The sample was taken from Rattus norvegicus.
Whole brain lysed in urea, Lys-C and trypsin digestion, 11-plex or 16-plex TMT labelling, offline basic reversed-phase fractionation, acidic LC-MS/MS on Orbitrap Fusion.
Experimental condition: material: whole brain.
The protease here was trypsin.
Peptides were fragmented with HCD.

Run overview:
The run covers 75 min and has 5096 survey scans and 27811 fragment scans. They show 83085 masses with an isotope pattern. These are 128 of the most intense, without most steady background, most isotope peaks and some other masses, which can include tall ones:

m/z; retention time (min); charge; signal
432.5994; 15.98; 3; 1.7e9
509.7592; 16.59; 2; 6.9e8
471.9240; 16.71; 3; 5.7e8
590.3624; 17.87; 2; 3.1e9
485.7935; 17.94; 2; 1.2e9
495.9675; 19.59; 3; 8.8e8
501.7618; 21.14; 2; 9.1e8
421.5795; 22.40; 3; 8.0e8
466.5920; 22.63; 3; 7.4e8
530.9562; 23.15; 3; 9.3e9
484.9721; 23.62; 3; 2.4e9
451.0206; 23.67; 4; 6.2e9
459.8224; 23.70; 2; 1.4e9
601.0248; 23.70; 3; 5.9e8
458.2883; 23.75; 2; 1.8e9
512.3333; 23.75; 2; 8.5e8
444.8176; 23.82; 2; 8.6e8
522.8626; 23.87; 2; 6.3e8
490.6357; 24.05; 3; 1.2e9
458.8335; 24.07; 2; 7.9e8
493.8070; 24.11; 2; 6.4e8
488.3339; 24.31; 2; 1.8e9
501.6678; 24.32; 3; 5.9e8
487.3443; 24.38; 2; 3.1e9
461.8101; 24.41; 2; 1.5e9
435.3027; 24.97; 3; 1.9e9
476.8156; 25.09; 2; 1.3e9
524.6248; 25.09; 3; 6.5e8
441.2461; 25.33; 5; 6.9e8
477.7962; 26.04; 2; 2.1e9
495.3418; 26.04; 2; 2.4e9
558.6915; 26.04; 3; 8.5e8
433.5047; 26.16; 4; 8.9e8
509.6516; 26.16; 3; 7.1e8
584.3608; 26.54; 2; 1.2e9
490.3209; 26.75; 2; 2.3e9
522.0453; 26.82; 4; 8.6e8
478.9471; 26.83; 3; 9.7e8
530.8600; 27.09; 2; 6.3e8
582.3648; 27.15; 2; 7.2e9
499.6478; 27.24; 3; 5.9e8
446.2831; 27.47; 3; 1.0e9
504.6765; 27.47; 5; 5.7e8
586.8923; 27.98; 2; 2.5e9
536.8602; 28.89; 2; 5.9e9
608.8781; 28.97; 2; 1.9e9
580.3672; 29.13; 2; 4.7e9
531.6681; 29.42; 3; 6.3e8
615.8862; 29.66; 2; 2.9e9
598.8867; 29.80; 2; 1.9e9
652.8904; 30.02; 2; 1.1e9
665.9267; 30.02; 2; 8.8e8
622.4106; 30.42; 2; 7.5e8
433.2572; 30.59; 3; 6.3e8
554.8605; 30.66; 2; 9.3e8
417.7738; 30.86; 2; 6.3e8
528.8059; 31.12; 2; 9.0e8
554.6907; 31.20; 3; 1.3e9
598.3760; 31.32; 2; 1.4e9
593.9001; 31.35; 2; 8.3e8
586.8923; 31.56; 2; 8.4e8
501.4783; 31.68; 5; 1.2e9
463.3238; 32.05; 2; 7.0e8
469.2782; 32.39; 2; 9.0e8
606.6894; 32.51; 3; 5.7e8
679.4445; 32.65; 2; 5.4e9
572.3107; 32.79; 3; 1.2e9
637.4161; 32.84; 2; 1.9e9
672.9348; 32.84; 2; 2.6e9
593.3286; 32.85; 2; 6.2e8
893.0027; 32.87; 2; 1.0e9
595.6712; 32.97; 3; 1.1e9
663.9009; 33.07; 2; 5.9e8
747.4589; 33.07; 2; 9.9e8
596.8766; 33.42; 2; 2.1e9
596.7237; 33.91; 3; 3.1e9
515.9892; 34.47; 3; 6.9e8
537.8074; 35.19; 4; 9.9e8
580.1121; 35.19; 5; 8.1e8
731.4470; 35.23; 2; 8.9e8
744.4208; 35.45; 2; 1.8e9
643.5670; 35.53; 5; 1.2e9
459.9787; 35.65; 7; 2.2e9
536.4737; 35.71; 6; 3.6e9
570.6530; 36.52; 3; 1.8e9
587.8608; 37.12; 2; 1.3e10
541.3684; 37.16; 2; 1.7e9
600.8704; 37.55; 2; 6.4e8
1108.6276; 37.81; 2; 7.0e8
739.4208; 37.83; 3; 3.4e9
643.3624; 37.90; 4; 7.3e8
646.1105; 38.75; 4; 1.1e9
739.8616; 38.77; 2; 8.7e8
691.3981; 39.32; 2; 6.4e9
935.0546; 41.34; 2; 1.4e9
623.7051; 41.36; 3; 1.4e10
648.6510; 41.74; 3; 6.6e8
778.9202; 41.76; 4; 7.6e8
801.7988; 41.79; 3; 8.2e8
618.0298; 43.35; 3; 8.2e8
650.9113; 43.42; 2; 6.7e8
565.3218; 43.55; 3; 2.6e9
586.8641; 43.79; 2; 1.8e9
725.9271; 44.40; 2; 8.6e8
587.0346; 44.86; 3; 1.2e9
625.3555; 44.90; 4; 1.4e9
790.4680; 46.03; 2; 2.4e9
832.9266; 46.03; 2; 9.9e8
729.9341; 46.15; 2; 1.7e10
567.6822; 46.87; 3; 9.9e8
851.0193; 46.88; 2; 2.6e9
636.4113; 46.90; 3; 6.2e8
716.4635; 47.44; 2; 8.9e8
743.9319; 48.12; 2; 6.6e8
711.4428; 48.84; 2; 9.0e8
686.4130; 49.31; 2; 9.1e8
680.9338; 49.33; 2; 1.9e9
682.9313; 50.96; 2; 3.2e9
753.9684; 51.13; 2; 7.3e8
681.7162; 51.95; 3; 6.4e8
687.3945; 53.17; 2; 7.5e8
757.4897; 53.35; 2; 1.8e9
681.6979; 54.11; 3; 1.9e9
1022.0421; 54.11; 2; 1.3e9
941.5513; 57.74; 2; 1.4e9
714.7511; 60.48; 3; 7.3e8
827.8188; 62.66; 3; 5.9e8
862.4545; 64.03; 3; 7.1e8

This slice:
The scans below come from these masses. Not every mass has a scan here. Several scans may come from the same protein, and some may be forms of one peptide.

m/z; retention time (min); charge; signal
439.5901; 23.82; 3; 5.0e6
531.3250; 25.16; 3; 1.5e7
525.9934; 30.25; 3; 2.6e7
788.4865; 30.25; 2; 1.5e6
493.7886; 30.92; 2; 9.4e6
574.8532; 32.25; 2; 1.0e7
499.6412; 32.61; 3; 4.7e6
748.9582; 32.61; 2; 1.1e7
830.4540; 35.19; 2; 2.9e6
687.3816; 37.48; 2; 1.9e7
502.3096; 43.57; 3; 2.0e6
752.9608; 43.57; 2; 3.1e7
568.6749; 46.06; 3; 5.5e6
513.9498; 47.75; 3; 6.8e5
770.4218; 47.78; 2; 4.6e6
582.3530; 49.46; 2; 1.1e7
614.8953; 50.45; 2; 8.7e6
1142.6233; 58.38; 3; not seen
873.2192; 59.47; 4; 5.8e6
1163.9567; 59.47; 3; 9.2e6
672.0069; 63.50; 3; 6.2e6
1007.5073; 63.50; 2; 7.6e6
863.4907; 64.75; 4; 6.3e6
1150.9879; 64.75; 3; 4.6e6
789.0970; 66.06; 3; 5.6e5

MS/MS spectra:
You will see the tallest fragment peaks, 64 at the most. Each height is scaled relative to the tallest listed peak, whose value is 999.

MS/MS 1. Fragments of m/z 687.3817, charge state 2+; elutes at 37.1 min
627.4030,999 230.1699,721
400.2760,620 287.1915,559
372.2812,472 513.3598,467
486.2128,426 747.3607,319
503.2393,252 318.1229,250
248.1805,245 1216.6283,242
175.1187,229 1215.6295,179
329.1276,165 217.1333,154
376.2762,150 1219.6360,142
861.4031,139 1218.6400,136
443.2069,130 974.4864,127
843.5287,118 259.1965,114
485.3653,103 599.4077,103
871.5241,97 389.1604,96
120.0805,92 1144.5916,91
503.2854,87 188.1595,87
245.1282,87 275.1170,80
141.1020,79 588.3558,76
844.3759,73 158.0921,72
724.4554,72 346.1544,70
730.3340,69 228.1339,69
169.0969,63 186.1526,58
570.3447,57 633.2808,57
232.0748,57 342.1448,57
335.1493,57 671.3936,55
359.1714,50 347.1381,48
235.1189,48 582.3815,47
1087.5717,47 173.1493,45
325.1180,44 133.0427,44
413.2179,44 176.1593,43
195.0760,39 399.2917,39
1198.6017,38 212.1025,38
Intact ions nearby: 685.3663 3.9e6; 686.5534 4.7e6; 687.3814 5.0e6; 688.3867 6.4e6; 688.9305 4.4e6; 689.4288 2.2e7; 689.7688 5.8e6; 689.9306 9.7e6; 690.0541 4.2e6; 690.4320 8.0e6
Interpretation: (tmt)-GIINPFPAC(cam)R
Certainty: secure, 99%
Other possibilities: none in contention
From: Kinesin-like protein KIF21A (Kif21a, D3ZCG2)
Fragment ions:
627.4030,999(b4) 230.1699,721(whole tag)
400.2760,620(b2) 287.1915,559(b1)
372.2812,472(a2) 513.3598,467(b3)
486.2128,426(y4-NH3) 747.3607,319(y6)
503.2393,252(y4) 318.1229,250(y2-NH3)
248.1805,245(unassigned) 1216.6283,242(unassigned)
175.1187,229(y1) 1215.6295,179(unassigned)
329.1276,165(int PAC(cam)) 217.1333,154(int PF-CO)
376.2762,150(unassigned) 1219.6360,142(unassigned)
861.4031,139(y7) 1218.6400,136(unassigned)
443.2069,130(unassigned) 974.4864,127(y8)
843.5287,118(a6) 259.1965,114(a1)
485.3653,103(a3) 599.4077,103(a4)
871.5241,97(b6) 389.1604,96(y3-NH3)
120.0805,92(imm F) 1144.5916,91(unassigned)
503.2854,87(unassigned) 188.1595,87(unassigned)
245.1282,87(int PF) 275.1170,80(unassigned)
141.1020,79(int PA-CO) 588.3558,76(unassigned)
844.3759,73(y7-NH3) 158.0921,72(y1-NH3)
724.4554,72(b5) 346.1544,70(unassigned)
730.3340,69(y6-NH3) 228.1339,69(int IN)
169.0969,63(int PA) 186.1526,58(unassigned)
570.3447,57(unassigned) 633.2808,57(y5-NH3)
232.0748,57(int AC(cam)) 342.1448,57(unassigned)
335.1493,57(y2) 671.3936,55(unassigned)
359.1714,50(int NPF) 347.1381,48(unassigned)
235.1189,48(unassigned) 582.3815,47(unassigned)
1087.5717,47(y9) 173.1493,45(unassigned)
325.1180,44(unassigned) 133.0427,44(imm C(cam))
413.2179,44(int PFPA) 176.1593,43(unassigned)
195.0760,39(unassigned) 399.2917,39(unassigned)
1198.6017,38(unassigned) 212.1025,38(int NP)

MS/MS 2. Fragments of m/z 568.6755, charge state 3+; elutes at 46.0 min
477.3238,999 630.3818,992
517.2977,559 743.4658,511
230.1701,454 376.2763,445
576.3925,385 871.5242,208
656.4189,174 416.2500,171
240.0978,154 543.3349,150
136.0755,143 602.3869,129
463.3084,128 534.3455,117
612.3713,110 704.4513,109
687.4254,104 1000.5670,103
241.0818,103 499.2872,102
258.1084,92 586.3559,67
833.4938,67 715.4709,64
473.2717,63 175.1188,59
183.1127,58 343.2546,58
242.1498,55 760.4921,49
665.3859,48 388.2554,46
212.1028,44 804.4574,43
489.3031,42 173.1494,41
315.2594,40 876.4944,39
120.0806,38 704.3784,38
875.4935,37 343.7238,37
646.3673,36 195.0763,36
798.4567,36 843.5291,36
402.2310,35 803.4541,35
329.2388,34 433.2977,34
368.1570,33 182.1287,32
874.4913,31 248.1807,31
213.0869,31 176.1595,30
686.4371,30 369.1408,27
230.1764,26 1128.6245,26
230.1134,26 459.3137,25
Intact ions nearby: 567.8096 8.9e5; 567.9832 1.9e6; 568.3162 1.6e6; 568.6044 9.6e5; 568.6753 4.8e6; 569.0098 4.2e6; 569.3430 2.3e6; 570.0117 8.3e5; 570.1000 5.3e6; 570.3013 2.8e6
Interpretation: (tmt)-WTLLQEQVTK(tmt)
Certainty: secure, 99%
Other possibilities: none in contention
From: Sortilin-related VPS10 domain containing receptor 2 (Sorcs2, D3ZW09)
Fragment ions:
477.3238,999(y2) 630.3818,992(b3)
517.2977,559(b2) 743.4658,511(b4)
230.1701,454(whole tag) 376.2763,445(y1)
576.3925,385(y3) 871.5242,208(b5)
656.4189,174(unassigned) 416.2500,171(b1)
240.0978,154(int QE-H2O) 543.3349,150(unassigned)
136.0755,143(unassigned) 602.3869,129(a3)
463.3084,128(unassigned) 534.3455,117(unassigned)
612.3713,110(b3-H2O) 704.4513,109(y4)
687.4254,104(y4-NH3) 1000.5670,103(b6)
241.0818,103(unassigned) 499.2872,102(b2-H2O)
258.1084,92(int QE) 586.3559,67(unassigned)
833.4938,67(y5) 715.4709,64(a4)
473.2717,63(unassigned) 175.1188,59(unassigned)
183.1127,58(unassigned) 343.2546,58(unassigned)
242.1498,55(int LQ) 760.4921,49(unassigned)
665.3859,48(unassigned) 388.2554,46(a1)
212.1028,44(unassigned) 804.4574,43(unassigned)
489.3031,42(a2) 173.1494,41(unassigned)
315.2594,40(unassigned) 876.4944,39(unassigned)
120.0806,38(unassigned) 704.3784,38(unassigned)
875.4935,37(unassigned) 343.7238,37(y4-H2O++)
646.3673,36(unassigned) 195.0763,36(unassigned)
798.4567,36(unassigned) 843.5291,36(a5)
402.2310,35(unassigned) 803.4541,35(unassigned)
329.2388,34(unassigned) 433.2977,34(unassigned)
368.1570,33(unassigned) 182.1287,32(unassigned)
874.4913,31(unassigned) 248.1807,31(unassigned)
213.0869,31(unassigned) 176.1595,30(unassigned)
686.4371,30(y4-H2O) 369.1408,27(unassigned)
230.1764,26(unassigned) 1128.6245,26(b7)
230.1134,26(int QE-CO) 459.3137,25(y2-H2O)

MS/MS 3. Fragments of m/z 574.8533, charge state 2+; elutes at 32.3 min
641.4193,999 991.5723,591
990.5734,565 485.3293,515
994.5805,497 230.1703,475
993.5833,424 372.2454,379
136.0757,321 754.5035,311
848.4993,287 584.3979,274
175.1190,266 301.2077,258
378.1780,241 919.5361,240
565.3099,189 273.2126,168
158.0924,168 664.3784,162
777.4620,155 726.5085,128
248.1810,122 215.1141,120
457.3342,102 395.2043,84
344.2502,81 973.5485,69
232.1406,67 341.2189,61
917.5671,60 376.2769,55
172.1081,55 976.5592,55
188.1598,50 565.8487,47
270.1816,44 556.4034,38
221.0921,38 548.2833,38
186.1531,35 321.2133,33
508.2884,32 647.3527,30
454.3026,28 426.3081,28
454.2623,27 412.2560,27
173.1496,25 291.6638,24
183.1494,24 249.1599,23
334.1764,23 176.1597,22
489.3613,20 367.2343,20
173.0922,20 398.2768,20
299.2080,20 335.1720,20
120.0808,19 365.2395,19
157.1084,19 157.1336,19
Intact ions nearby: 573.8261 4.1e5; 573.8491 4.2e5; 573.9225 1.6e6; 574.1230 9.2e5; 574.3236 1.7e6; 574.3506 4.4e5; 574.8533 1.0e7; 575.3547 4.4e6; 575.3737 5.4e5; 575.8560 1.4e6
Interpretation: (tmt)-AALVGIYGR
Certainty: secure, 99%
Other possibilities: none in contention
From: Teneurin transmembrane protein 4 (Tenm4, A0ABK0LJN5)
Fragment ions:
641.4193,999(b5) 991.5723,591(unassigned)
990.5734,565(unassigned) 485.3293,515(b3)
994.5805,497(unassigned) 230.1703,475(whole tag)
993.5833,424(unassigned) 372.2454,379(b2)
136.0757,321(imm Y) 754.5035,311(b6)
848.4993,287(y8) 584.3979,274(b4)
175.1190,266(y1) 301.2077,258(b1)
378.1780,241(y3-NH3) 919.5361,240(unassigned)
565.3099,189(y5) 273.2126,168(a1)
158.0924,168(y1-NH3) 664.3784,162(y6)
777.4620,155(y7) 726.5085,128(a6)
248.1810,122(unassigned) 215.1141,120(y2-NH3)
457.3342,102(a3) 395.2043,84(y3)
344.2502,81(a2) 973.5485,69(unassigned)
232.1406,67(y2) 341.2189,61(int ALVG)
917.5671,60(b7) 376.2769,55(unassigned)
172.1081,55(unassigned) 976.5592,55(unassigned)
188.1598,50(unassigned) 565.8487,47(precursor-H2O++)
270.1816,44(int LVG) 556.4034,38(a4)
221.0921,38(int YG) 548.2833,38(y5-NH3)
186.1531,35(unassigned) 321.2133,33(unassigned)
508.2884,32(y4) 647.3527,30(y6-NH3)
454.3026,28(unassigned) 426.3081,28(unassigned)
454.2623,27(unassigned) 412.2560,27(unassigned)
173.1496,25(unassigned) 291.6638,24(unassigned)
183.1494,24(unassigned) 249.1599,23(unassigned)
334.1764,23(int GIY) 176.1597,22(unassigned)
489.3613,20(unassigned) 367.2343,20(unassigned)
173.0922,20(unassigned) 398.2768,20(unassigned)
299.2080,20(unassigned) 335.1720,20(unassigned)
120.0808,19(unassigned) 365.2395,19(unassigned)
157.1084,19(y1-H2O) 157.1336,19(unassigned)

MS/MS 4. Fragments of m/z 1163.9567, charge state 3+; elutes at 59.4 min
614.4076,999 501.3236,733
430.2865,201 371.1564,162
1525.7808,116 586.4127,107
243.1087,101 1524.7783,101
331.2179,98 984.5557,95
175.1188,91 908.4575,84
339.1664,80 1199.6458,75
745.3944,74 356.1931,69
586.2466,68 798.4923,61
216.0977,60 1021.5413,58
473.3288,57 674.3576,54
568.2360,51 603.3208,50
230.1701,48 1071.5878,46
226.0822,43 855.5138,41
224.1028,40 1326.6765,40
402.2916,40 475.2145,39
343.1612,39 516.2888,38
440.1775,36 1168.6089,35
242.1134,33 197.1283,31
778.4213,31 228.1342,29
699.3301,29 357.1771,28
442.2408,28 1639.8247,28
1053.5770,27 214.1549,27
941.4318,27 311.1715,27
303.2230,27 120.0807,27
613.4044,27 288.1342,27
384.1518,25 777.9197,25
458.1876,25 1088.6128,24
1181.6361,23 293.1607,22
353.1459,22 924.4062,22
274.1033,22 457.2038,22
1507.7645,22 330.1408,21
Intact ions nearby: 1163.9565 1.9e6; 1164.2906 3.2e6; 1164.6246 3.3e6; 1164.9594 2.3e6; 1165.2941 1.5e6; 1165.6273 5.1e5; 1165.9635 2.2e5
Interpretation: (tmt)-TVAIPSGESQINQIALNPTGTFLYAASGNAVR
Certainty: secure, 99%
Other possibilities: none in contention
From: Kinesin-like protein KIF21A (Kif21a, D3ZCG2)
Fragment ions:
614.4076,999(b4) 501.3236,733(b3)
430.2865,201(b2) 371.1564,162(int PSGE)
1525.7808,116(y15 M+1) 586.4127,107(a4)
243.1087,101(int NQ) 1524.7783,101(y15)
331.2179,98(b1) 984.5557,95(b8)
175.1188,91(y1) 908.4575,84(y9)
339.1664,80(unassigned) 1199.6458,75(b10)
745.3944,74(y8) 356.1931,69(int QIN)
586.2466,68(int PSGESQ) 798.4923,61(b6)
216.0977,60(int SQ) 1021.5413,58(y10)
473.3288,57(a3) 674.3576,54(y7)
568.2360,51(unassigned) 603.3208,50(y6)
230.1701,48(whole tag) 1071.5878,46(b9)
226.0822,43(unassigned) 855.5138,41(b7)
224.1028,40(int PSG-H2O) 1326.6765,40(y13)
402.2916,40(a2) 475.2145,39(unassigned)
343.1612,39(unassigned) 516.2888,38(y5)
440.1775,36(unassigned) 1168.6089,35(y11)
242.1134,33(int PSG) 197.1283,31(unassigned)
778.4213,31(unassigned) 228.1342,29(int IN)
699.3301,29(unassigned) 357.1771,28(int PTGT)
442.2408,28(y4-NH3) 1639.8247,28(unassigned)
1053.5770,27(b9-H2O) 214.1549,27(unassigned)
941.4318,27(unassigned) 311.1715,27(unassigned)
303.2230,27(a1) 120.0807,27(imm F)
613.4044,27(unassigned) 288.1342,27(unassigned)
384.1518,25(unassigned) 777.9197,25(unassigned)
458.1876,25(int PSGES) 1088.6128,24(unassigned)
1181.6361,23(b10-H2O) 293.1607,22(y6-H2O++)
353.1459,22(unassigned) 924.4062,22(unassigned)
274.1033,22(int SGE) 457.2038,22(unassigned)
1507.7645,22(y15-NH3) 330.1408,21(int ASGN)

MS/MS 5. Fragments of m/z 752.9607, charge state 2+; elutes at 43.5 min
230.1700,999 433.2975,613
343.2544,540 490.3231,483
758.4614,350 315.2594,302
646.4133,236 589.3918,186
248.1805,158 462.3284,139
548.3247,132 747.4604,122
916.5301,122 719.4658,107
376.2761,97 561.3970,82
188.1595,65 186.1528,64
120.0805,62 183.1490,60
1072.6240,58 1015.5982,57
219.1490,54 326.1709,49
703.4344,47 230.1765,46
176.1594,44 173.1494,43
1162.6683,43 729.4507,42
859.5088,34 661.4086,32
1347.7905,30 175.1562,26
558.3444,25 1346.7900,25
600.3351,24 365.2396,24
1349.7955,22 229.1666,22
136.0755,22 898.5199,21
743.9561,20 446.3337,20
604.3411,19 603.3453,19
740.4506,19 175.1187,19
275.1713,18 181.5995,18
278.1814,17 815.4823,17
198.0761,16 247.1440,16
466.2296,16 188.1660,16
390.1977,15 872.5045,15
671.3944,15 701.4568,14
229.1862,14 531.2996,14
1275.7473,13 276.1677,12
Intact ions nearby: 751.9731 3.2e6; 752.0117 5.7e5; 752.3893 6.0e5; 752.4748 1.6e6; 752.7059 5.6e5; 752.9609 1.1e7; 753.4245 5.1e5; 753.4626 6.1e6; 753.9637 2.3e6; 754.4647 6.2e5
Interpretation: (tmt)-LFVGTPIDGK(tmt)
Certainty: secure, 99%
Other possibilities: none in contention
From: Plexin-A1 (Plxna1, A0A8I6AGW9)
Fragment ions:
230.1700,999(whole tag) 433.2975,613(y2)
343.2544,540(b1) 490.3231,483(b2)
758.4614,350(y5) 315.2594,302(a1)
646.4133,236(b4) 589.3918,186(b3)
248.1805,158(unassigned) 462.3284,139(a2)
548.3247,132(y3) 747.4604,122(b5)
916.5301,122(y7) 719.4658,107(a5)
376.2761,97(y1) 561.3970,82(a3)
188.1595,65(unassigned) 186.1528,64(unassigned)
120.0805,62(imm F) 183.1490,60(unassigned)
1072.6240,58(b8) 1015.5982,57(y8)
219.1490,54(int FV-CO) 326.1709,49(int PID)
703.4344,47(unassigned) 230.1765,46(unassigned)
176.1594,44(unassigned) 173.1494,43(unassigned)
1162.6683,43(y9) 729.4507,42(b5-H2O)
859.5088,34(y6) 661.4086,32(y4)
1347.7905,30(unassigned) 175.1562,26(unassigned)
558.3444,25(unassigned) 1346.7900,25(unassigned)
600.3351,24(unassigned) 365.2396,24(unassigned)
1349.7955,22(unassigned) 229.1666,22(unassigned)
136.0755,22(unassigned) 898.5199,21(y7-H2O)
743.9561,20(precursor-H2O++) 446.3337,20(unassigned)
604.3411,19(unassigned) 603.3453,19(unassigned)
740.4506,19(y5-H2O) 175.1187,19(unassigned)
275.1713,18(unassigned) 181.5995,18(unassigned)
278.1814,17(unassigned) 815.4823,17(unassigned)
198.0761,16(unassigned) 247.1440,16(int FV)
466.2296,16(unassigned) 188.1660,16(unassigned)
390.1977,15(unassigned) 872.5045,15(unassigned)
671.3944,15(unassigned) 701.4568,14(unassigned)
229.1862,14(unassigned) 531.2996,14(y3-NH3)
1275.7473,13(unassigned) 276.1677,12(unassigned)

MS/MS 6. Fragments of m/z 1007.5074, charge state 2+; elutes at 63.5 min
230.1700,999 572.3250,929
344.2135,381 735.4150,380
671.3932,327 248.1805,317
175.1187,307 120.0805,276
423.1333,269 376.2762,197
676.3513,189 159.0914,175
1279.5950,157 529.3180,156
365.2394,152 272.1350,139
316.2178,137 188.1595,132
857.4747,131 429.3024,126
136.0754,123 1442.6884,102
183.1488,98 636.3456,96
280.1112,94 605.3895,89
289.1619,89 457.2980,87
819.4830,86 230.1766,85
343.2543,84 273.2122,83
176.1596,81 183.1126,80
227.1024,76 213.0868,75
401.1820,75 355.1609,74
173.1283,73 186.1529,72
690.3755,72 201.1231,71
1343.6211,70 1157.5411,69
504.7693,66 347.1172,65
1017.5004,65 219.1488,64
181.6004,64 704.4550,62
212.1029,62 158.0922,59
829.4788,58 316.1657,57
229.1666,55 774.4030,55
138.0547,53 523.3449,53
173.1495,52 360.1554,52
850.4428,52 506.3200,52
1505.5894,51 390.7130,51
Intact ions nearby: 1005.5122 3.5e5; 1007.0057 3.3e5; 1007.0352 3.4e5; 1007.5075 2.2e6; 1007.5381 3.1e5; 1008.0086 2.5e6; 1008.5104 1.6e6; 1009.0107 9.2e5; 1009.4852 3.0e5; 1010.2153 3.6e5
Interpretation: (tmt)-NLDVWC(cam)FDVFSLNR
Certainty: secure, 99%
Other possibilities: none in contention
From: Dual specificity calcium/calmodulin-dependent 3',5'-cyclic nucleotide phosphodiesterase 1B (Pde1b, Q01066)
Fragment ions:
230.1700,999(whole tag) 572.3250,929(b3)
344.2135,381(b1) 735.4150,380(y6)
671.3932,327(b4) 248.1805,317(unassigned)
175.1187,307(y1) 120.0805,276(imm F)
423.1333,269(int C(cam)FD) 376.2762,197(unassigned)
676.3513,189(unassigned) 159.0914,175(imm W)
1279.5950,157(b8) 529.3180,156(unassigned)
365.2394,152(unassigned) 272.1350,139(y2-NH3)
316.2178,137(a1) 188.1595,132(unassigned)
857.4747,131(b5) 429.3024,126(a2)
136.0754,123(unassigned) 1442.6884,102(y11)
183.1488,98(unassigned) 636.3456,96(y5)
280.1112,94(unassigned) 605.3895,89(unassigned)
289.1619,89(y2) 457.2980,87(b2)
819.4830,86(unassigned) 230.1766,85(unassigned)
343.2543,84(unassigned) 273.2122,83(unassigned)
176.1596,81(unassigned) 183.1126,80(int SL-H2O)
227.1024,76(unassigned) 213.0868,75(unassigned)
401.1820,75(int DVW) 355.1609,74(unassigned)
173.1283,73(int SL-CO) 186.1529,72(unassigned)
690.3755,72(unassigned) 201.1231,71(int SL)
1343.6211,70(y10) 1157.5411,69(y9)
504.7693,66(unassigned) 347.1172,65(int WC(cam))
1017.5004,65(b6) 219.1488,64(unassigned)
181.6004,64(unassigned) 704.4550,62(unassigned)
212.1029,62(unassigned) 158.0922,59(y1-NH3)
829.4788,58(a5) 316.1657,57(unassigned)
229.1666,55(unassigned) 774.4030,55(unassigned)
138.0547,53(unassigned) 523.3449,53(unassigned)
173.1495,52(unassigned) 360.1554,52(unassigned)
850.4428,52(y7) 506.3200,52(unassigned)
1505.5894,51(unassigned) 390.7130,51(unassigned)

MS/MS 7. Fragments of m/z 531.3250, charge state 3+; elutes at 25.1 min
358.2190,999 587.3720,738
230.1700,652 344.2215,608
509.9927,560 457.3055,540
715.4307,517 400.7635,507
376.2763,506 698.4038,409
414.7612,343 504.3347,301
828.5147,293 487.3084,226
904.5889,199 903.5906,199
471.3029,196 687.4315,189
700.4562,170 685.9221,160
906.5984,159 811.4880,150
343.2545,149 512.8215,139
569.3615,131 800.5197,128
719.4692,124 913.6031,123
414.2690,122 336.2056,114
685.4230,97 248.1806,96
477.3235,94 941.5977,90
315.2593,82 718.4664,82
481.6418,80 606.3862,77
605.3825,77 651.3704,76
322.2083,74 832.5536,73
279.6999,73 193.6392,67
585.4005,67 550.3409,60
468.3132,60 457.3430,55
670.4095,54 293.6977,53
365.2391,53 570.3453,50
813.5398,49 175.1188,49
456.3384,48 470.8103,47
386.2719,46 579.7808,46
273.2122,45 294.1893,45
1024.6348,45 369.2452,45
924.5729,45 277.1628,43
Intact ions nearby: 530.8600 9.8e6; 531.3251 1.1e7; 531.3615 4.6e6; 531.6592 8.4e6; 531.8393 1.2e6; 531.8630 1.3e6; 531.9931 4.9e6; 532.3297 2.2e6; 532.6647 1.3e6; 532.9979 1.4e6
Interpretation: (tmt)-RVTEIIM(ox)QK(tmt)
Certainty: secure, 99%
Other possibilities: none in contention
From: Kinesin-like protein KIF21A (Kif21a, D3ZCG2)
Fragment ions:
358.2190,999(b4++) 587.3720,738(y3-CH4SO)
230.1700,652(whole tag) 344.2215,608(unassigned)
509.9927,560(precursor-CH4SO+++) 457.3055,540(unassigned)
715.4307,517(b4) 400.7635,507(unassigned)
376.2763,506(y1) 698.4038,409(b4-NH3)
414.7612,343(b5++) 504.3347,301(y2)
828.5147,293(b5) 487.3084,226(y2-NH3)
904.5889,199(unassigned) 903.5906,199(unassigned)
471.3029,196(b6++) 687.4315,189(a4)
700.4562,170(y4-CH4SO) 685.9221,160(unassigned)
906.5984,159(unassigned) 811.4880,150(b5-NH3)
343.2545,149(unassigned) 512.8215,139(unassigned)
569.3615,131(b3-NH3) 800.5197,128(a5)
719.4692,124(unassigned) 913.6031,123(a6)
414.2690,122(unassigned) 336.2056,114(unassigned)
685.4230,97(unassigned) 248.1806,96(unassigned)
477.3235,94(unassigned) 941.5977,90(b6)
315.2593,82(unassigned) 718.4664,82(unassigned)
481.6418,80(unassigned) 606.3862,77(unassigned)
605.3825,77(unassigned) 651.3704,76(y3)
322.2083,74(unassigned) 832.5536,73(unassigned)
279.6999,73(unassigned) 193.6392,67(b1++)
585.4005,67(unassigned) 550.3409,60(unassigned)
468.3132,60(b2-NH3) 457.3430,55(a2)
670.4095,54(unassigned) 293.6977,53(b3++)
365.2391,53(unassigned) 570.3453,50(unassigned)
813.5398,49(y5-CH4SO) 175.1188,49(unassigned)
456.3384,48(unassigned) 470.8103,47(unassigned)
386.2719,46(b1) 579.7808,46(unassigned)
273.2122,45(unassigned) 294.1893,45(unassigned)
1024.6348,45(b7-CH4SO) 369.2452,45(unassigned)
924.5729,45(b6-NH3) 277.1628,43(unassigned)

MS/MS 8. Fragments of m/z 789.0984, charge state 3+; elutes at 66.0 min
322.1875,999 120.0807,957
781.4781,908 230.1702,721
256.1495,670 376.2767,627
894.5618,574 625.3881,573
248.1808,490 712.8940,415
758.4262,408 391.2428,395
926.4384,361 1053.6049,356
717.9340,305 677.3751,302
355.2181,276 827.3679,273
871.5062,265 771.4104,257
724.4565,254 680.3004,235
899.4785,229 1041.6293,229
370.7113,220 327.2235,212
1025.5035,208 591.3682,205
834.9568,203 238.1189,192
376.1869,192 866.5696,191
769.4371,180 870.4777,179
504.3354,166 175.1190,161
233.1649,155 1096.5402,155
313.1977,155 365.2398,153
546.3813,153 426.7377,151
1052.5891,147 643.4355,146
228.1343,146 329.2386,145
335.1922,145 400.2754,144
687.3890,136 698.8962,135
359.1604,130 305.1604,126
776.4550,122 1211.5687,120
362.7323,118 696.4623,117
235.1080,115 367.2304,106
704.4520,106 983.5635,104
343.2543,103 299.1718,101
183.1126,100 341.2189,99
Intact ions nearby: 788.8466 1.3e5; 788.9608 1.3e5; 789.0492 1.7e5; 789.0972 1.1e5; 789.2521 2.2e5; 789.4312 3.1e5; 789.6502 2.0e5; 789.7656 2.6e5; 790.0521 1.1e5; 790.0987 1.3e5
Interpretation: (tmt)-IGPQVGLFLDAVVFGGEDFR
Certainty: secure, 99%
Other possibilities: none in contention
From: Citramalyl-CoA lyase, mitochondrial (Clybl, Q5I0K3)
Fragment ions:
322.1875,999(y2) 120.0807,957(imm F)
781.4781,908(b6) 230.1702,721(whole tag)
256.1495,670(unassigned) 376.2767,627(unassigned)
894.5618,574(b7) 625.3881,573(b4)
248.1808,490(unassigned) 712.8940,415(unassigned)
758.4262,408(unassigned) 391.2428,395(unassigned)
926.4384,361(y8) 1053.6049,356(unassigned)
717.9340,305(unassigned) 677.3751,302(unassigned)
355.2181,276(unassigned) 827.3679,273(y7)
871.5062,265(unassigned) 771.4104,257(unassigned)
724.4565,254(b5) 680.3004,235(y6)
899.4785,229(unassigned) 1041.6293,229(b8)
370.7113,220(unassigned) 327.2235,212(unassigned)
1025.5035,208(y9) 591.3682,205(unassigned)
834.9568,203(unassigned) 238.1189,192(unassigned)
376.1869,192(int FLD) 866.5696,191(a7)
769.4371,180(unassigned) 870.4777,179(unassigned)
504.3354,166(unassigned) 175.1190,161(y1)
233.1649,155(unassigned) 1096.5402,155(y10)
313.1977,155(unassigned) 365.2398,153(unassigned)
546.3813,153(unassigned) 426.7377,151(unassigned)
1052.5891,147(unassigned) 643.4355,146(unassigned)
228.1343,146(unassigned) 329.2386,145(unassigned)
335.1922,145(unassigned) 400.2754,144(b2)
687.3890,136(unassigned) 698.8962,135(unassigned)
359.1604,130(unassigned) 305.1604,126(y2-NH3)
776.4550,122(unassigned) 1211.5687,120(y11)
362.7323,118(unassigned) 696.4623,117(a5)
235.1080,115(unassigned) 367.2304,106(unassigned)
704.4520,106(unassigned) 983.5635,104(unassigned)
343.2543,103(b1) 299.1718,101(unassigned)
183.1126,100(unassigned) 341.2189,99(unassigned)

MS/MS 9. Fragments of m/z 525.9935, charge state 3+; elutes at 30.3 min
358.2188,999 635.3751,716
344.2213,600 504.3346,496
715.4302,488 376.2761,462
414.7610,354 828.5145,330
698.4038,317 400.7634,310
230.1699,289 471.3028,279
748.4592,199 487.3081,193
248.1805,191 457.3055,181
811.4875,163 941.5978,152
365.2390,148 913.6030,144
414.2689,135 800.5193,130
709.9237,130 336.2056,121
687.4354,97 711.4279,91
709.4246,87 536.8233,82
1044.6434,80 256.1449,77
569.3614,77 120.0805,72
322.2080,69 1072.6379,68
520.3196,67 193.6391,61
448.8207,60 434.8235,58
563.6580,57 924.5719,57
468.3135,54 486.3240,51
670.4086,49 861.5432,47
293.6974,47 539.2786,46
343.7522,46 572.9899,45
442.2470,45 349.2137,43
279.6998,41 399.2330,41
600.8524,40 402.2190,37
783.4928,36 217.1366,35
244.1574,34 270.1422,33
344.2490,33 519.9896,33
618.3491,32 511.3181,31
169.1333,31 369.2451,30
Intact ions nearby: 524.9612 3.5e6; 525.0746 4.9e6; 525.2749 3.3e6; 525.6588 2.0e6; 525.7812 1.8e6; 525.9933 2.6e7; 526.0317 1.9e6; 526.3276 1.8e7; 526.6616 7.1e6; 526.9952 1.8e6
Against scan 7, the neutral mass is about 15.99 Da lighter. Shared peaks include that scan's b4, b4++, b5, b5++, b6, b6++, y1 and y2. Shifted by that mass: scan 7's y3 to 635.3751.
Interpretation: (tmt)-RVTEIIMQK(tmt)
Certainty: secure, 99%
Other possibilities: none in contention
From: Kinesin-like protein KIF21A (Kif21a, D3ZCG2)
Fragment ions:
358.2188,999(b4++) 635.3751,716(y3)
344.2213,600(unassigned) 504.3346,496(y2)
715.4302,488(b4) 376.2761,462(y1)
414.7610,354(b5++) 828.5145,330(b5)
698.4038,317(b4-NH3) 400.7634,310(unassigned)
230.1699,289(whole tag) 471.3028,279(b6++)
748.4592,199(y4) 487.3081,193(y2-NH3)
248.1805,191(unassigned) 457.3055,181(unassigned)
811.4875,163(b5-NH3) 941.5978,152(b6)
365.2390,148(unassigned) 913.6030,144(a6)
414.2689,135(unassigned) 800.5193,130(a5)
709.9237,130(unassigned) 336.2056,121(unassigned)
687.4354,97(a4) 711.4279,91(unassigned)
709.4246,87(unassigned) 536.8233,82(b7++)
1044.6434,80(a7) 256.1449,77(unassigned)
569.3614,77(b3-NH3) 120.0805,72(unassigned)
322.2080,69(unassigned) 1072.6379,68(b7)
520.3196,67(precursor-NH3+++) 193.6391,61(b1++)
448.8207,60(unassigned) 434.8235,58(unassigned)
563.6580,57(unassigned) 924.5719,57(b6-NH3)
468.3135,54(b2-NH3) 486.3240,51(y2-H2O)
670.4086,49(unassigned) 861.5432,47(y5)
293.6974,47(b3++) 539.2786,46(unassigned)
343.7522,46(unassigned) 572.9899,45(unassigned)
442.2470,45(unassigned) 349.2137,43(b4-H2O++)
279.6998,41(unassigned) 399.2330,41(unassigned)
600.8524,40(b8++) 402.2190,37(unassigned)
783.4928,36(unassigned) 217.1366,35(unassigned)
244.1574,34(y2-NH3++) 270.1422,33(unassigned)
344.2490,33(unassigned) 519.9896,33(precursor-H2O+++)
618.3491,32(y3-NH3) 511.3181,31(unassigned)
169.1333,31(unassigned) 369.2451,30(unassigned)

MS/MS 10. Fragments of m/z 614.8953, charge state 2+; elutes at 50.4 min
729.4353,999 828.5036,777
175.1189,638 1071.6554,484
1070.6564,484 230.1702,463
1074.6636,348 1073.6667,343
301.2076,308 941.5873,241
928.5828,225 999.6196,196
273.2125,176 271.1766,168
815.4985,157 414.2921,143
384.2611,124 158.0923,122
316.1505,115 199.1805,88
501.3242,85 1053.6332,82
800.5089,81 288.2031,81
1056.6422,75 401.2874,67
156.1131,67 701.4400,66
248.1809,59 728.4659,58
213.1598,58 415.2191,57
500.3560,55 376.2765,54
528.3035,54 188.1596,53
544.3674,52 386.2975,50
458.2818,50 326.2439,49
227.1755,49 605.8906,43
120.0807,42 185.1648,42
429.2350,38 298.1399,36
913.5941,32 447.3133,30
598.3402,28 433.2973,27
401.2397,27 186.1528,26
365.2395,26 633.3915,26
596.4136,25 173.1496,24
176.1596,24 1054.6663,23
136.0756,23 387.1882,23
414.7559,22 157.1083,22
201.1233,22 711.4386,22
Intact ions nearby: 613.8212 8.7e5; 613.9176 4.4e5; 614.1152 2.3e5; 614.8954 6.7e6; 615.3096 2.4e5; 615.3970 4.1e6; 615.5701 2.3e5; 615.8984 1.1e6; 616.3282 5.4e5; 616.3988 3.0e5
Interpretation: (tmt)-ALSDLVLLR
Certainty: secure, 99%
Other possibilities: none in contention
From: Synaptic vesicular amine transporter (Slc18a2, Q01827)
Fragment ions:
729.4353,999(b5) 828.5036,777(b6)
175.1189,638(y1) 1071.6554,484(unassigned)
1070.6564,484(unassigned) 230.1702,463(whole tag)
1074.6636,348(unassigned) 1073.6667,343(unassigned)
301.2076,308(b1) 941.5873,241(b7)
928.5828,225(y8) 999.6196,196(unassigned)
273.2125,176(a1) 271.1766,168(y2-NH3)
815.4985,157(y7) 414.2921,143(b2)
384.2611,124(y3-NH3) 158.0923,122(y1-NH3)
316.1505,115(int LSD) 199.1805,88(int LL-CO)
501.3242,85(b3) 1053.6332,82(unassigned)
800.5089,81(a6) 288.2031,81(y2)
1056.6422,75(unassigned) 401.2874,67(y3)
156.1131,67(unassigned) 701.4400,66(a5)
248.1809,59(unassigned) 728.4659,58(y6)
213.1598,58(int LV) 415.2191,57(int SDLV)
500.3560,55(y4) 376.2765,54(unassigned)
528.3035,54(unassigned) 188.1596,53(unassigned)
544.3674,52(unassigned) 386.2975,50(a2)
458.2818,50(unassigned) 326.2439,49(int LVL)
227.1755,49(int LL) 605.8906,43(precursor-H2O++)
120.0807,42(unassigned) 185.1648,42(int LV-CO)
429.2350,38(int LSDL) 298.1399,36(int LSD-H2O)
913.5941,32(a7) 447.3133,30(unassigned)
598.3402,28(b4-H2O) 433.2973,27(unassigned)
401.2397,27(unassigned) 186.1528,26(unassigned)
365.2395,26(unassigned) 633.3915,26(unassigned)
596.4136,25(y5-NH3) 173.1496,24(unassigned)
176.1596,24(unassigned) 1054.6663,23(b8)
136.0756,23(unassigned) 387.1882,23(unassigned)
414.7559,22(unassigned) 157.1083,22(y1-H2O)
201.1233,22(int LS) 711.4386,22(y6-NH3)

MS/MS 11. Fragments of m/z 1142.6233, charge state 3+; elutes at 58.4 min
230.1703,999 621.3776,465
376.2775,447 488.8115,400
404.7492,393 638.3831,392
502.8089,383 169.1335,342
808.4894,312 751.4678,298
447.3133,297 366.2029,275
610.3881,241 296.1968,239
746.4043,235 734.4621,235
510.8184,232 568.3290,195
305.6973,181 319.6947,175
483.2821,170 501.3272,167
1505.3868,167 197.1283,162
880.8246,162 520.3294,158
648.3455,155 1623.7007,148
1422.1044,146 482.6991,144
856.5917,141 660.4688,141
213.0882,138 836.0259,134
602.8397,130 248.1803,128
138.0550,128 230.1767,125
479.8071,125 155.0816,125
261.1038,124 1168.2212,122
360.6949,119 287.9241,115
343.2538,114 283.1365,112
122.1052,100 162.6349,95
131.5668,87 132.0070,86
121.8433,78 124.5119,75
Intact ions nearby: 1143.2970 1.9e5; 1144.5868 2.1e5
Interpretation: (tmt)-LTGHLGPVMC(cam)LTVDQISNGQDLIITGSK(tmt)
Certainty: probable, 90%
Other possibilities: none in contention
From: Kinesin-like protein KIF21A (Kif21a, D3ZCG2)
Fragment ions:
230.1703,999(whole tag) 621.3776,465(y4)
376.2775,447(y1) 488.8115,400(unassigned)
404.7492,393(b6++) 638.3831,392(b4)
502.8089,383(b8++) 169.1335,342(unassigned)
808.4894,312(b6) 751.4678,298(b5)
447.3133,297(unassigned) 366.2029,275(unassigned)
610.3881,241(a4) 296.1968,239(unassigned)
746.4043,235(b12-H2O++) 734.4621,235(y5)
510.8184,232(unassigned) 568.3290,195(b9++)
305.6973,181(unassigned) 319.6947,175(b4++)
483.2821,170(unassigned) 501.3272,167(b3)
1505.3868,167(unassigned) 197.1283,162(unassigned)
880.8246,162(unassigned) 520.3294,158(y3)
648.3455,155(b10++) 1623.7007,148(unassigned)
1422.1044,146(unassigned) 482.6991,144(unassigned)
856.5917,141(unassigned) 660.4688,141(unassigned)
213.0882,138(unassigned) 836.0259,134(unassigned)
602.8397,130(unassigned) 248.1803,128(unassigned)
138.0550,128(unassigned) 230.1767,125(unassigned)
479.8071,125(unassigned) 155.0816,125(unassigned)
261.1038,124(unassigned) 1168.2212,122(unassigned)
360.6949,119(unassigned) 287.9241,115(unassigned)
343.2538,114(b1) 283.1365,112(unassigned)
122.1052,100(unassigned) 162.6349,95(unassigned)
131.5668,87(unassigned) 132.0070,86(unassigned)
121.8433,78(unassigned) 124.5119,75(unassigned)

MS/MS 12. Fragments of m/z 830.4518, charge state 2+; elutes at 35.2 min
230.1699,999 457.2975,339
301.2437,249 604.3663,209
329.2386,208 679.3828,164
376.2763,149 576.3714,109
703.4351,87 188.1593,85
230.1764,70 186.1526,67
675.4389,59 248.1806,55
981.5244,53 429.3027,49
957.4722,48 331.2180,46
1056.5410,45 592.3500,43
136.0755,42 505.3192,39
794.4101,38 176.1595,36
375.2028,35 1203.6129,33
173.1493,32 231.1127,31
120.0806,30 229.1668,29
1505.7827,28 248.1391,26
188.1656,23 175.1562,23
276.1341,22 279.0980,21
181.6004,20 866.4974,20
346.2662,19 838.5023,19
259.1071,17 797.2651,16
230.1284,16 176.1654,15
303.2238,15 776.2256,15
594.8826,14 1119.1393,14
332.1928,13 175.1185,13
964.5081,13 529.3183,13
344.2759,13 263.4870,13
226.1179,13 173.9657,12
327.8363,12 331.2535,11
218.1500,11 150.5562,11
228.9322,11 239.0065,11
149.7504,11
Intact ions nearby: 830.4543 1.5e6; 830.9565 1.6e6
Interpretation: (tmt)-VQFVYDSSEK(tmt)
Certainty: secure, 99%
Other possibilities: none in contention
From: Lysosome-associated membrane glycoprotein 5 (Lamp5, Q5PPI4)
Fragment ions:
230.1699,999(whole tag) 457.2975,339(b2)
301.2437,249(a1) 604.3663,209(b3)
329.2386,208(b1) 679.3828,164(y4)
376.2763,149(y1) 576.3714,109(a3)
703.4351,87(b4) 188.1593,85(unassigned)
230.1764,70(unassigned) 186.1526,67(unassigned)
675.4389,59(a4) 248.1806,55(unassigned)
981.5244,53(b6) 429.3027,49(a2)
957.4722,48(y6) 331.2180,46(unassigned)
1056.5410,45(y7) 592.3500,43(y3)
136.0755,42(imm Y) 505.3192,39(y2)
794.4101,38(y5) 176.1595,36(unassigned)
375.2028,35(int QFV) 1203.6129,33(y8)
173.1493,32(unassigned) 231.1127,31(unassigned)
120.0806,30(imm F) 229.1668,29(unassigned)
1505.7827,28(unassigned) 248.1391,26(int QF-CO)
188.1656,23(unassigned) 175.1562,23(unassigned)
276.1341,22(int QF) 279.0980,21(int YD)
181.6004,20(unassigned) 866.4974,20(b5)
346.2662,19(unassigned) 838.5023,19(a5)
259.1071,17(unassigned) 797.2651,16(unassigned)
230.1284,16(unassigned) 176.1654,15(unassigned)
303.2238,15(unassigned) 776.2256,15(unassigned)
594.8826,14(unassigned) 1119.1393,14(unassigned)
332.1928,13(unassigned) 175.1185,13(unassigned)
964.5081,13(unassigned) 529.3183,13(unassigned)
344.2759,13(unassigned) 263.4870,13(unassigned)
226.1179,13(unassigned) 173.9657,12(unassigned)
327.8363,12(unassigned) 331.2535,11(unassigned)
218.1500,11(unassigned) 150.5562,11(unassigned)
228.9322,11(unassigned) 239.0065,11(unassigned)
149.7504,11(unassigned)

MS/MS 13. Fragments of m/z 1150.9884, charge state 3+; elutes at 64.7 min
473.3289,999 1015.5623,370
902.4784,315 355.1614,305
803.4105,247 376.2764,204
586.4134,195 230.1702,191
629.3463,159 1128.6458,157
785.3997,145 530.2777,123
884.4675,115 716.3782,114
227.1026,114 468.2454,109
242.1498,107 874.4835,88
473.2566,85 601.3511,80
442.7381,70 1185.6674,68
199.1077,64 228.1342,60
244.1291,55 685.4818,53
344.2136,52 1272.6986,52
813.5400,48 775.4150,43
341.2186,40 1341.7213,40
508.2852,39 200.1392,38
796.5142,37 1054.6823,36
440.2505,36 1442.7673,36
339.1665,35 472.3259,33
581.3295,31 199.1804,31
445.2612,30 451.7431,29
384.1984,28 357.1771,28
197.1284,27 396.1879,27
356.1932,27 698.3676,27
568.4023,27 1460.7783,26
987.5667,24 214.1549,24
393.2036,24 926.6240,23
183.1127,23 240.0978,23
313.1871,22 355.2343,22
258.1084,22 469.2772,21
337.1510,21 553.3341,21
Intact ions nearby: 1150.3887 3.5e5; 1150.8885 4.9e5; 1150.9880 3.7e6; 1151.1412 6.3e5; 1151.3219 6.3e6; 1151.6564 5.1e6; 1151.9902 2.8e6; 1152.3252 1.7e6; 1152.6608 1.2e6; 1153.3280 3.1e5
Interpretation: (tmt)-NEGVSSVLLGSSTPEQLIENLGAIQVLPK(tmt)
Certainty: secure, 99%
Other possibilities: none in contention
From: Voltage-gated potassium channel subunit beta-1 (Kcnab1, P63144)
Fragment ions:
473.3289,999(y2) 1015.5623,370(b8)
902.4784,315(b7) 355.1614,305(int PEQ)
803.4105,247(b6) 376.2764,204(y1)
586.4134,195(y3) 230.1702,191(whole tag)
629.3463,159(b4) 1128.6458,157(b9)
785.3997,145(b6-H2O) 530.2777,123(b3)
884.4675,115(b7-H2O) 716.3782,114(b5)
227.1026,114(int PE) 468.2454,109(int PEQL)
242.1498,107(int QL) 874.4835,88(a7)
473.2566,85(b2) 601.3511,80(a4)
442.7381,70(unassigned) 1185.6674,68(b10)
199.1077,64(int TP) 228.1342,60(int NL)
244.1291,55(int GVS) 685.4818,53(y4)
344.2136,52(b1) 1272.6986,52(b11)
813.5400,48(y5) 775.4150,43(a6)
341.2186,40(int IQV) 1341.7213,40(b12-H2O)
508.2852,39(unassigned) 200.1392,38(int NL-CO)
796.5142,37(y5-NH3) 1054.6823,36(y8)
440.2505,36(unassigned) 1442.7673,36(b13-H2O)
339.1665,35(int IEN-H2O) 472.3259,33(unassigned)
581.3295,31(int PEQLI) 199.1804,31(unassigned)
445.2612,30(a2) 451.7431,29(unassigned)
384.1984,28(unassigned) 357.1771,28(int IEN)
197.1284,27(unassigned) 396.1879,27(unassigned)
356.1932,27(int NLGA) 698.3676,27(b5-H2O)
568.4023,27(y3-H2O) 1460.7783,26(b13)
987.5667,24(a8) 214.1549,24(int QL-CO)
393.2036,24(unassigned) 926.6240,23(y6)
183.1127,23(unassigned) 240.0978,23(int EQ-H2O)
313.1871,22(int AIQ) 355.2343,22(int QLI)
258.1084,22(int EQ) 469.2772,21(unassigned)
337.1510,21(int PEQ-H2O) 553.3341,21(unassigned)

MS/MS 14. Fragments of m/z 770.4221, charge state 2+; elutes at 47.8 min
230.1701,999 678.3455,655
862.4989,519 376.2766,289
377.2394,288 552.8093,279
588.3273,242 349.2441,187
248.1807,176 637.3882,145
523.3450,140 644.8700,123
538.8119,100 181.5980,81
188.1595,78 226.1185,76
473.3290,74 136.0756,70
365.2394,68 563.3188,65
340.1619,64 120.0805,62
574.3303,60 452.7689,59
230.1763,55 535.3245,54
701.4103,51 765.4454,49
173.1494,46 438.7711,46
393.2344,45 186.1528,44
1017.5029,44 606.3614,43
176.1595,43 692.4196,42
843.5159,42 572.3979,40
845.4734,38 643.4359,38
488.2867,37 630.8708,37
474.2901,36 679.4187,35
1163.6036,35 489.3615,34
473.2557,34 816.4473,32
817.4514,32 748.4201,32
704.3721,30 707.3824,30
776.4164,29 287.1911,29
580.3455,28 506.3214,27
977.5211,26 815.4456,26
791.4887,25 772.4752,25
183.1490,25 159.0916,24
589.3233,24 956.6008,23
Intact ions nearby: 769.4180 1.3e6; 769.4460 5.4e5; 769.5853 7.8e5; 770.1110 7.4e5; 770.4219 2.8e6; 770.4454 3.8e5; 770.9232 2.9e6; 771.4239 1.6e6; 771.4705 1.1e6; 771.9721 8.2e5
Interpretation: (tmt)-FWDPQNFK(tmt)
Certainty: secure, 99%
Other possibilities: none in contention
From: Rho guanine nucleotide exchange factor 17 (Arhgef17, A0A0G2JXT9)
Fragment ions:
230.1701,999(whole tag) 678.3455,655(b3)
862.4989,519(y5) 376.2766,289(y1)
377.2394,288(b1) 552.8093,279(unassigned)
588.3273,242(unassigned) 349.2441,187(a1)
248.1807,176(unassigned) 637.3882,145(y3)
523.3450,140(y2) 644.8700,123(unassigned)
538.8119,100(unassigned) 181.5980,81(unassigned)
188.1595,78(unassigned) 226.1185,76(int PQ)
473.3290,74(unassigned) 136.0756,70(unassigned)
365.2394,68(unassigned) 563.3188,65(b2)
340.1619,64(int PQN) 120.0805,62(imm F)
574.3303,60(unassigned) 452.7689,59(unassigned)
230.1763,55(unassigned) 535.3245,54(a2)
701.4103,51(unassigned) 765.4454,49(y4)
173.1494,46(unassigned) 438.7711,46(unassigned)
393.2344,45(unassigned) 186.1528,44(unassigned)
1017.5029,44(b6) 606.3614,43(unassigned)
176.1595,43(unassigned) 692.4196,42(unassigned)
843.5159,42(unassigned) 572.3979,40(unassigned)
845.4734,38(y5-NH3) 643.4359,38(unassigned)
488.2867,37(unassigned) 630.8708,37(unassigned)
474.2901,36(unassigned) 679.4187,35(unassigned)
1163.6036,35(y7) 489.3615,34(unassigned)
473.2557,34(unassigned) 816.4473,32(unassigned)
817.4514,32(unassigned) 748.4201,32(y4-NH3)
704.3721,30(unassigned) 707.3824,30(unassigned)
776.4164,29(unassigned) 287.1911,29(unassigned)
580.3455,28(unassigned) 506.3214,27(y2-NH3)
977.5211,26(y6) 815.4456,26(unassigned)
791.4887,25(unassigned) 772.4752,25(unassigned)
183.1490,25(unassigned) 159.0916,24(imm W)
589.3233,24(unassigned) 956.6008,23(unassigned)

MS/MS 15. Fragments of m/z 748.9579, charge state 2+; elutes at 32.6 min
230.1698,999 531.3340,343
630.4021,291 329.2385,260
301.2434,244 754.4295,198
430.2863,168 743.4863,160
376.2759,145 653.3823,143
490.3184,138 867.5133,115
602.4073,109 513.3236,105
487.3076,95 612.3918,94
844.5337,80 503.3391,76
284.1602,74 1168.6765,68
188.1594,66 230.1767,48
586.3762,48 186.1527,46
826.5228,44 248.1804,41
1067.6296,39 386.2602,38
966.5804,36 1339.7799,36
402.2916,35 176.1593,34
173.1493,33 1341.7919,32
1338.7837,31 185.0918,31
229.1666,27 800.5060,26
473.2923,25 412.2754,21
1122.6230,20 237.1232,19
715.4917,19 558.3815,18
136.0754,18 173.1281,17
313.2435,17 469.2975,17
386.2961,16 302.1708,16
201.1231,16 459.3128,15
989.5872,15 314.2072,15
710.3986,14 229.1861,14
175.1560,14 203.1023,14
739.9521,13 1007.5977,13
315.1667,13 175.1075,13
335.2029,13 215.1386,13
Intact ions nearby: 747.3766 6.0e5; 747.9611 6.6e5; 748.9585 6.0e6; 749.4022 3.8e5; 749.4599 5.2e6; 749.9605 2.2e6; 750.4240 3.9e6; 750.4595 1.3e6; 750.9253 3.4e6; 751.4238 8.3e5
Interpretation: (tmt)-VTTVITYNK(tmt)
Certainty: secure, 99%
Other possibilities: none in contention
From: Sortilin-related VPS10 domain containing receptor 2 (Sorcs2, D3ZW09)
Fragment ions:
230.1698,999(whole tag) 531.3340,343(b3)
630.4021,291(b4) 329.2385,260(b1)
301.2434,244(a1) 754.4295,198(y4)
430.2863,168(b2) 743.4863,160(b5)
376.2759,145(y1) 653.3823,143(y3)
490.3184,138(y2) 867.5133,115(y5)
602.4073,109(a4) 513.3236,105(b3-H2O)
487.3076,95(unassigned) 612.3918,94(b4-H2O)
844.5337,80(b6) 503.3391,76(a3)
284.1602,74(int TTV-H2O) 1168.6765,68(y8)
188.1594,66(unassigned) 230.1767,48(unassigned)
586.3762,48(unassigned) 186.1527,46(unassigned)
826.5228,44(b6-H2O) 248.1804,41(unassigned)
1067.6296,39(y7) 386.2602,38(unassigned)
966.5804,36(y6) 1339.7799,36(unassigned)
402.2916,35(a2) 176.1593,34(unassigned)
173.1493,33(unassigned) 1341.7919,32(unassigned)
1338.7837,31(unassigned) 185.0918,31(int TT-H2O)
229.1666,27(unassigned) 800.5060,26(unassigned)
473.2923,25(y2-NH3) 412.2754,21(b2-H2O)
1122.6230,20(unassigned) 237.1232,19(unassigned)
715.4917,19(a5) 558.3815,18(unassigned)
136.0754,18(imm Y) 173.1281,17(int TV-CO)
313.2435,17(unassigned) 469.2975,17(unassigned)
386.2961,16(unassigned) 302.1708,16(int TTV)
201.1231,16(int TV) 459.3128,15(unassigned)
989.5872,15(b7-H2O) 314.2072,15(int TVI)
710.3986,14(unassigned) 229.1861,14(unassigned)
175.1560,14(unassigned) 203.1023,14(int TT)
739.9521,13(precursor-H2O++) 1007.5977,13(b7)
315.1667,13(unassigned) 175.1075,13(int TT-CO)
335.2029,13(unassigned) 215.1386,13(int IT)

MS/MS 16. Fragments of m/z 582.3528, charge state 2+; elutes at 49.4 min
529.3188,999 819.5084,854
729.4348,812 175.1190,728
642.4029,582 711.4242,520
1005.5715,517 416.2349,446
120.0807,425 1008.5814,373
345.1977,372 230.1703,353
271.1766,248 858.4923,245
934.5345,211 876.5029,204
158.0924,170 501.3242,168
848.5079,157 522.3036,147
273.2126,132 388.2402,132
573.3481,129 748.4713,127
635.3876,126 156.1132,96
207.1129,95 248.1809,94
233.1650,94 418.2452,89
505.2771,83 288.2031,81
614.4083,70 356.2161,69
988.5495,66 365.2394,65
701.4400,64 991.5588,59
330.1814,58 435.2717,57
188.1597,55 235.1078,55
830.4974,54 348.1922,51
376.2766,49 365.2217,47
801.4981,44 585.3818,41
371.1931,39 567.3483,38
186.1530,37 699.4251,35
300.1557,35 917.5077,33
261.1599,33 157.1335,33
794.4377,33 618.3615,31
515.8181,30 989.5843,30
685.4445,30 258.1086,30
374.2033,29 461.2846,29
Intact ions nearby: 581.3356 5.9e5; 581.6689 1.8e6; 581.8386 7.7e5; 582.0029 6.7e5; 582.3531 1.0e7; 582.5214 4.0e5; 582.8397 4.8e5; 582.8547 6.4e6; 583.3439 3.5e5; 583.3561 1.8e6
Interpretation: (tmt)-DALISFLR
Certainty: secure, 99%
Other possibilities: none in contention
From: N-acetylneuraminate lyase (Npl, Q66H59)
Fragment ions:
529.3188,999(b3) 819.5084,854(y7)
729.4348,812(b5) 175.1190,728(y1)
642.4029,582(b4) 711.4242,520(b5-H2O)
1005.5715,517(unassigned) 416.2349,446(b2)
120.0807,425(imm F) 1008.5814,373(unassigned)
345.1977,372(b1) 230.1703,353(whole tag)
271.1766,248(y2-NH3) 858.4923,245(b6-H2O)
934.5345,211(unassigned) 876.5029,204(b6)
158.0924,170(y1-NH3) 501.3242,168(a3)
848.5079,157(a6) 522.3036,147(y4)
273.2126,132(unassigned) 388.2402,132(a2)
573.3481,129(precursor-H2O++) 748.4713,127(y6)
635.3876,126(y5) 156.1132,96(unassigned)
207.1129,95(int SF-CO) 248.1809,94(unassigned)
233.1650,94(int FL-CO) 418.2452,89(y3-NH3)
505.2771,83(y4-NH3) 288.2031,81(y2)
614.4083,70(a4) 356.2161,69(unassigned)
988.5495,66(unassigned) 365.2394,65(unassigned)
701.4400,64(a5) 991.5588,59(unassigned)
330.1814,58(int ISF-H2O) 435.2717,57(y3)
188.1597,55(unassigned) 235.1078,55(int SF)
830.4974,54(unassigned) 348.1922,51(int ISF)
376.2766,49(unassigned) 365.2217,47(unassigned)
801.4981,44(y7-H2O) 585.3818,41(unassigned)
371.1931,39(unassigned) 567.3483,38(unassigned)
186.1530,37(unassigned) 699.4251,35(unassigned)
300.1557,35(unassigned) 917.5077,33(unassigned)
261.1599,33(int FL) 157.1335,33(unassigned)
794.4377,33(unassigned) 618.3615,31(y5-NH3)
515.8181,30(unassigned) 989.5843,30(b7)
685.4445,30(unassigned) 258.1086,30(unassigned)
374.2033,29(unassigned) 461.2846,29(unassigned)

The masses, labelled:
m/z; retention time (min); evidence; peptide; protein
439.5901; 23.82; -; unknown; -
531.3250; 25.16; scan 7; (tmt)-RVTEIIM(ox)QK(tmt); Kif21a
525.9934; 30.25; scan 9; (tmt)-RVTEIIMQK(tmt); Kif21a
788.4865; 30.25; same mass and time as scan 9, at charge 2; (tmt)-RVTEIIMQK(tmt); Kif21a
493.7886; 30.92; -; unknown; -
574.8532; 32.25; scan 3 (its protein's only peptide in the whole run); (tmt)-AALVGIYGR; Tenm4 (rests on one peptide)
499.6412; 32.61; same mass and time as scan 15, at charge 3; (tmt)-VTTVITYNK(tmt); Sorcs2
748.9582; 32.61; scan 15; (tmt)-VTTVITYNK(tmt); Sorcs2
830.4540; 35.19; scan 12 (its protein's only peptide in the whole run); (tmt)-VQFVYDSSEK(tmt); Lamp5 (rests on one peptide)
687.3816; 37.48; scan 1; (tmt)-GIINPFPAC(cam)R; Kif21a
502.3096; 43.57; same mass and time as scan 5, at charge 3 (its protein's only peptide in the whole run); (tmt)-LFVGTPIDGK(tmt); Plxna1 (rests on one peptide)
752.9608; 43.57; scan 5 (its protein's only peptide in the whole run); (tmt)-LFVGTPIDGK(tmt); Plxna1 (rests on one peptide)
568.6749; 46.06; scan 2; (tmt)-WTLLQEQVTK(tmt); Sorcs2
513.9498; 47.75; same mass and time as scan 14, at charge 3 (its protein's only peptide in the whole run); (tmt)-FWDPQNFK(tmt); Arhgef17 (rests on one peptide)
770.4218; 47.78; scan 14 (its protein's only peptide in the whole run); (tmt)-FWDPQNFK(tmt); Arhgef17 (rests on one peptide)
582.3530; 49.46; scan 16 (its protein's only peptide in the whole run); (tmt)-DALISFLR; Npl (rests on one peptide)
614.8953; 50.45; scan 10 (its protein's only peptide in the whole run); (tmt)-ALSDLVLLR; Slc18a2 (rests on one peptide)
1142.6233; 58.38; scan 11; (tmt)-LTGHLGPVMC(cam)LTVDQISNGQDLIITGSK(tmt); Kif21a
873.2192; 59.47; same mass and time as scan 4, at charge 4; (tmt)-TVAIPSGESQINQIALNPTGTFLYAASGNAVR; Kif21a
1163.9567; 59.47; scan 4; (tmt)-TVAIPSGESQINQIALNPTGTFLYAASGNAVR; Kif21a
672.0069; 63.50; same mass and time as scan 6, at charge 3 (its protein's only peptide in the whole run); (tmt)-NLDVWC(cam)FDVFSLNR; Pde1b (rests on one peptide)
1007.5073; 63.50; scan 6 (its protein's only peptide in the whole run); (tmt)-NLDVWC(cam)FDVFSLNR; Pde1b (rests on one peptide)
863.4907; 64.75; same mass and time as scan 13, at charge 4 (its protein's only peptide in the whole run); (tmt)-NEGVSSVLLGSSTPEQLIENLGAIQVLPK(tmt); Kcnab1 (rests on one peptide)
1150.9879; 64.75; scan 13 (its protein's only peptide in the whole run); (tmt)-NEGVSSVLLGSSTPEQLIENLGAIQVLPK(tmt); Kcnab1 (rests on one peptide)
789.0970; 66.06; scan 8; (tmt)-IGPQVGLFLDAVVFGGEDFR; Clybl

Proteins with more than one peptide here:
- Scans 1, 4, 7, 9 and 11: 4 peptides of Kinesin-like protein KIF21A (Kif21a, D3ZCG2). These scans cover residues 931-939, 1319-1328, 1442-1473 and 1486-1513 of its 1672 residues.
- Scans 2 and 15: 2 peptides of Sortilin-related VPS10 domain containing receptor 2 (Sorcs2, D3ZW09). These scans cover residues 282-291 and 470-478 of its 1164 residues.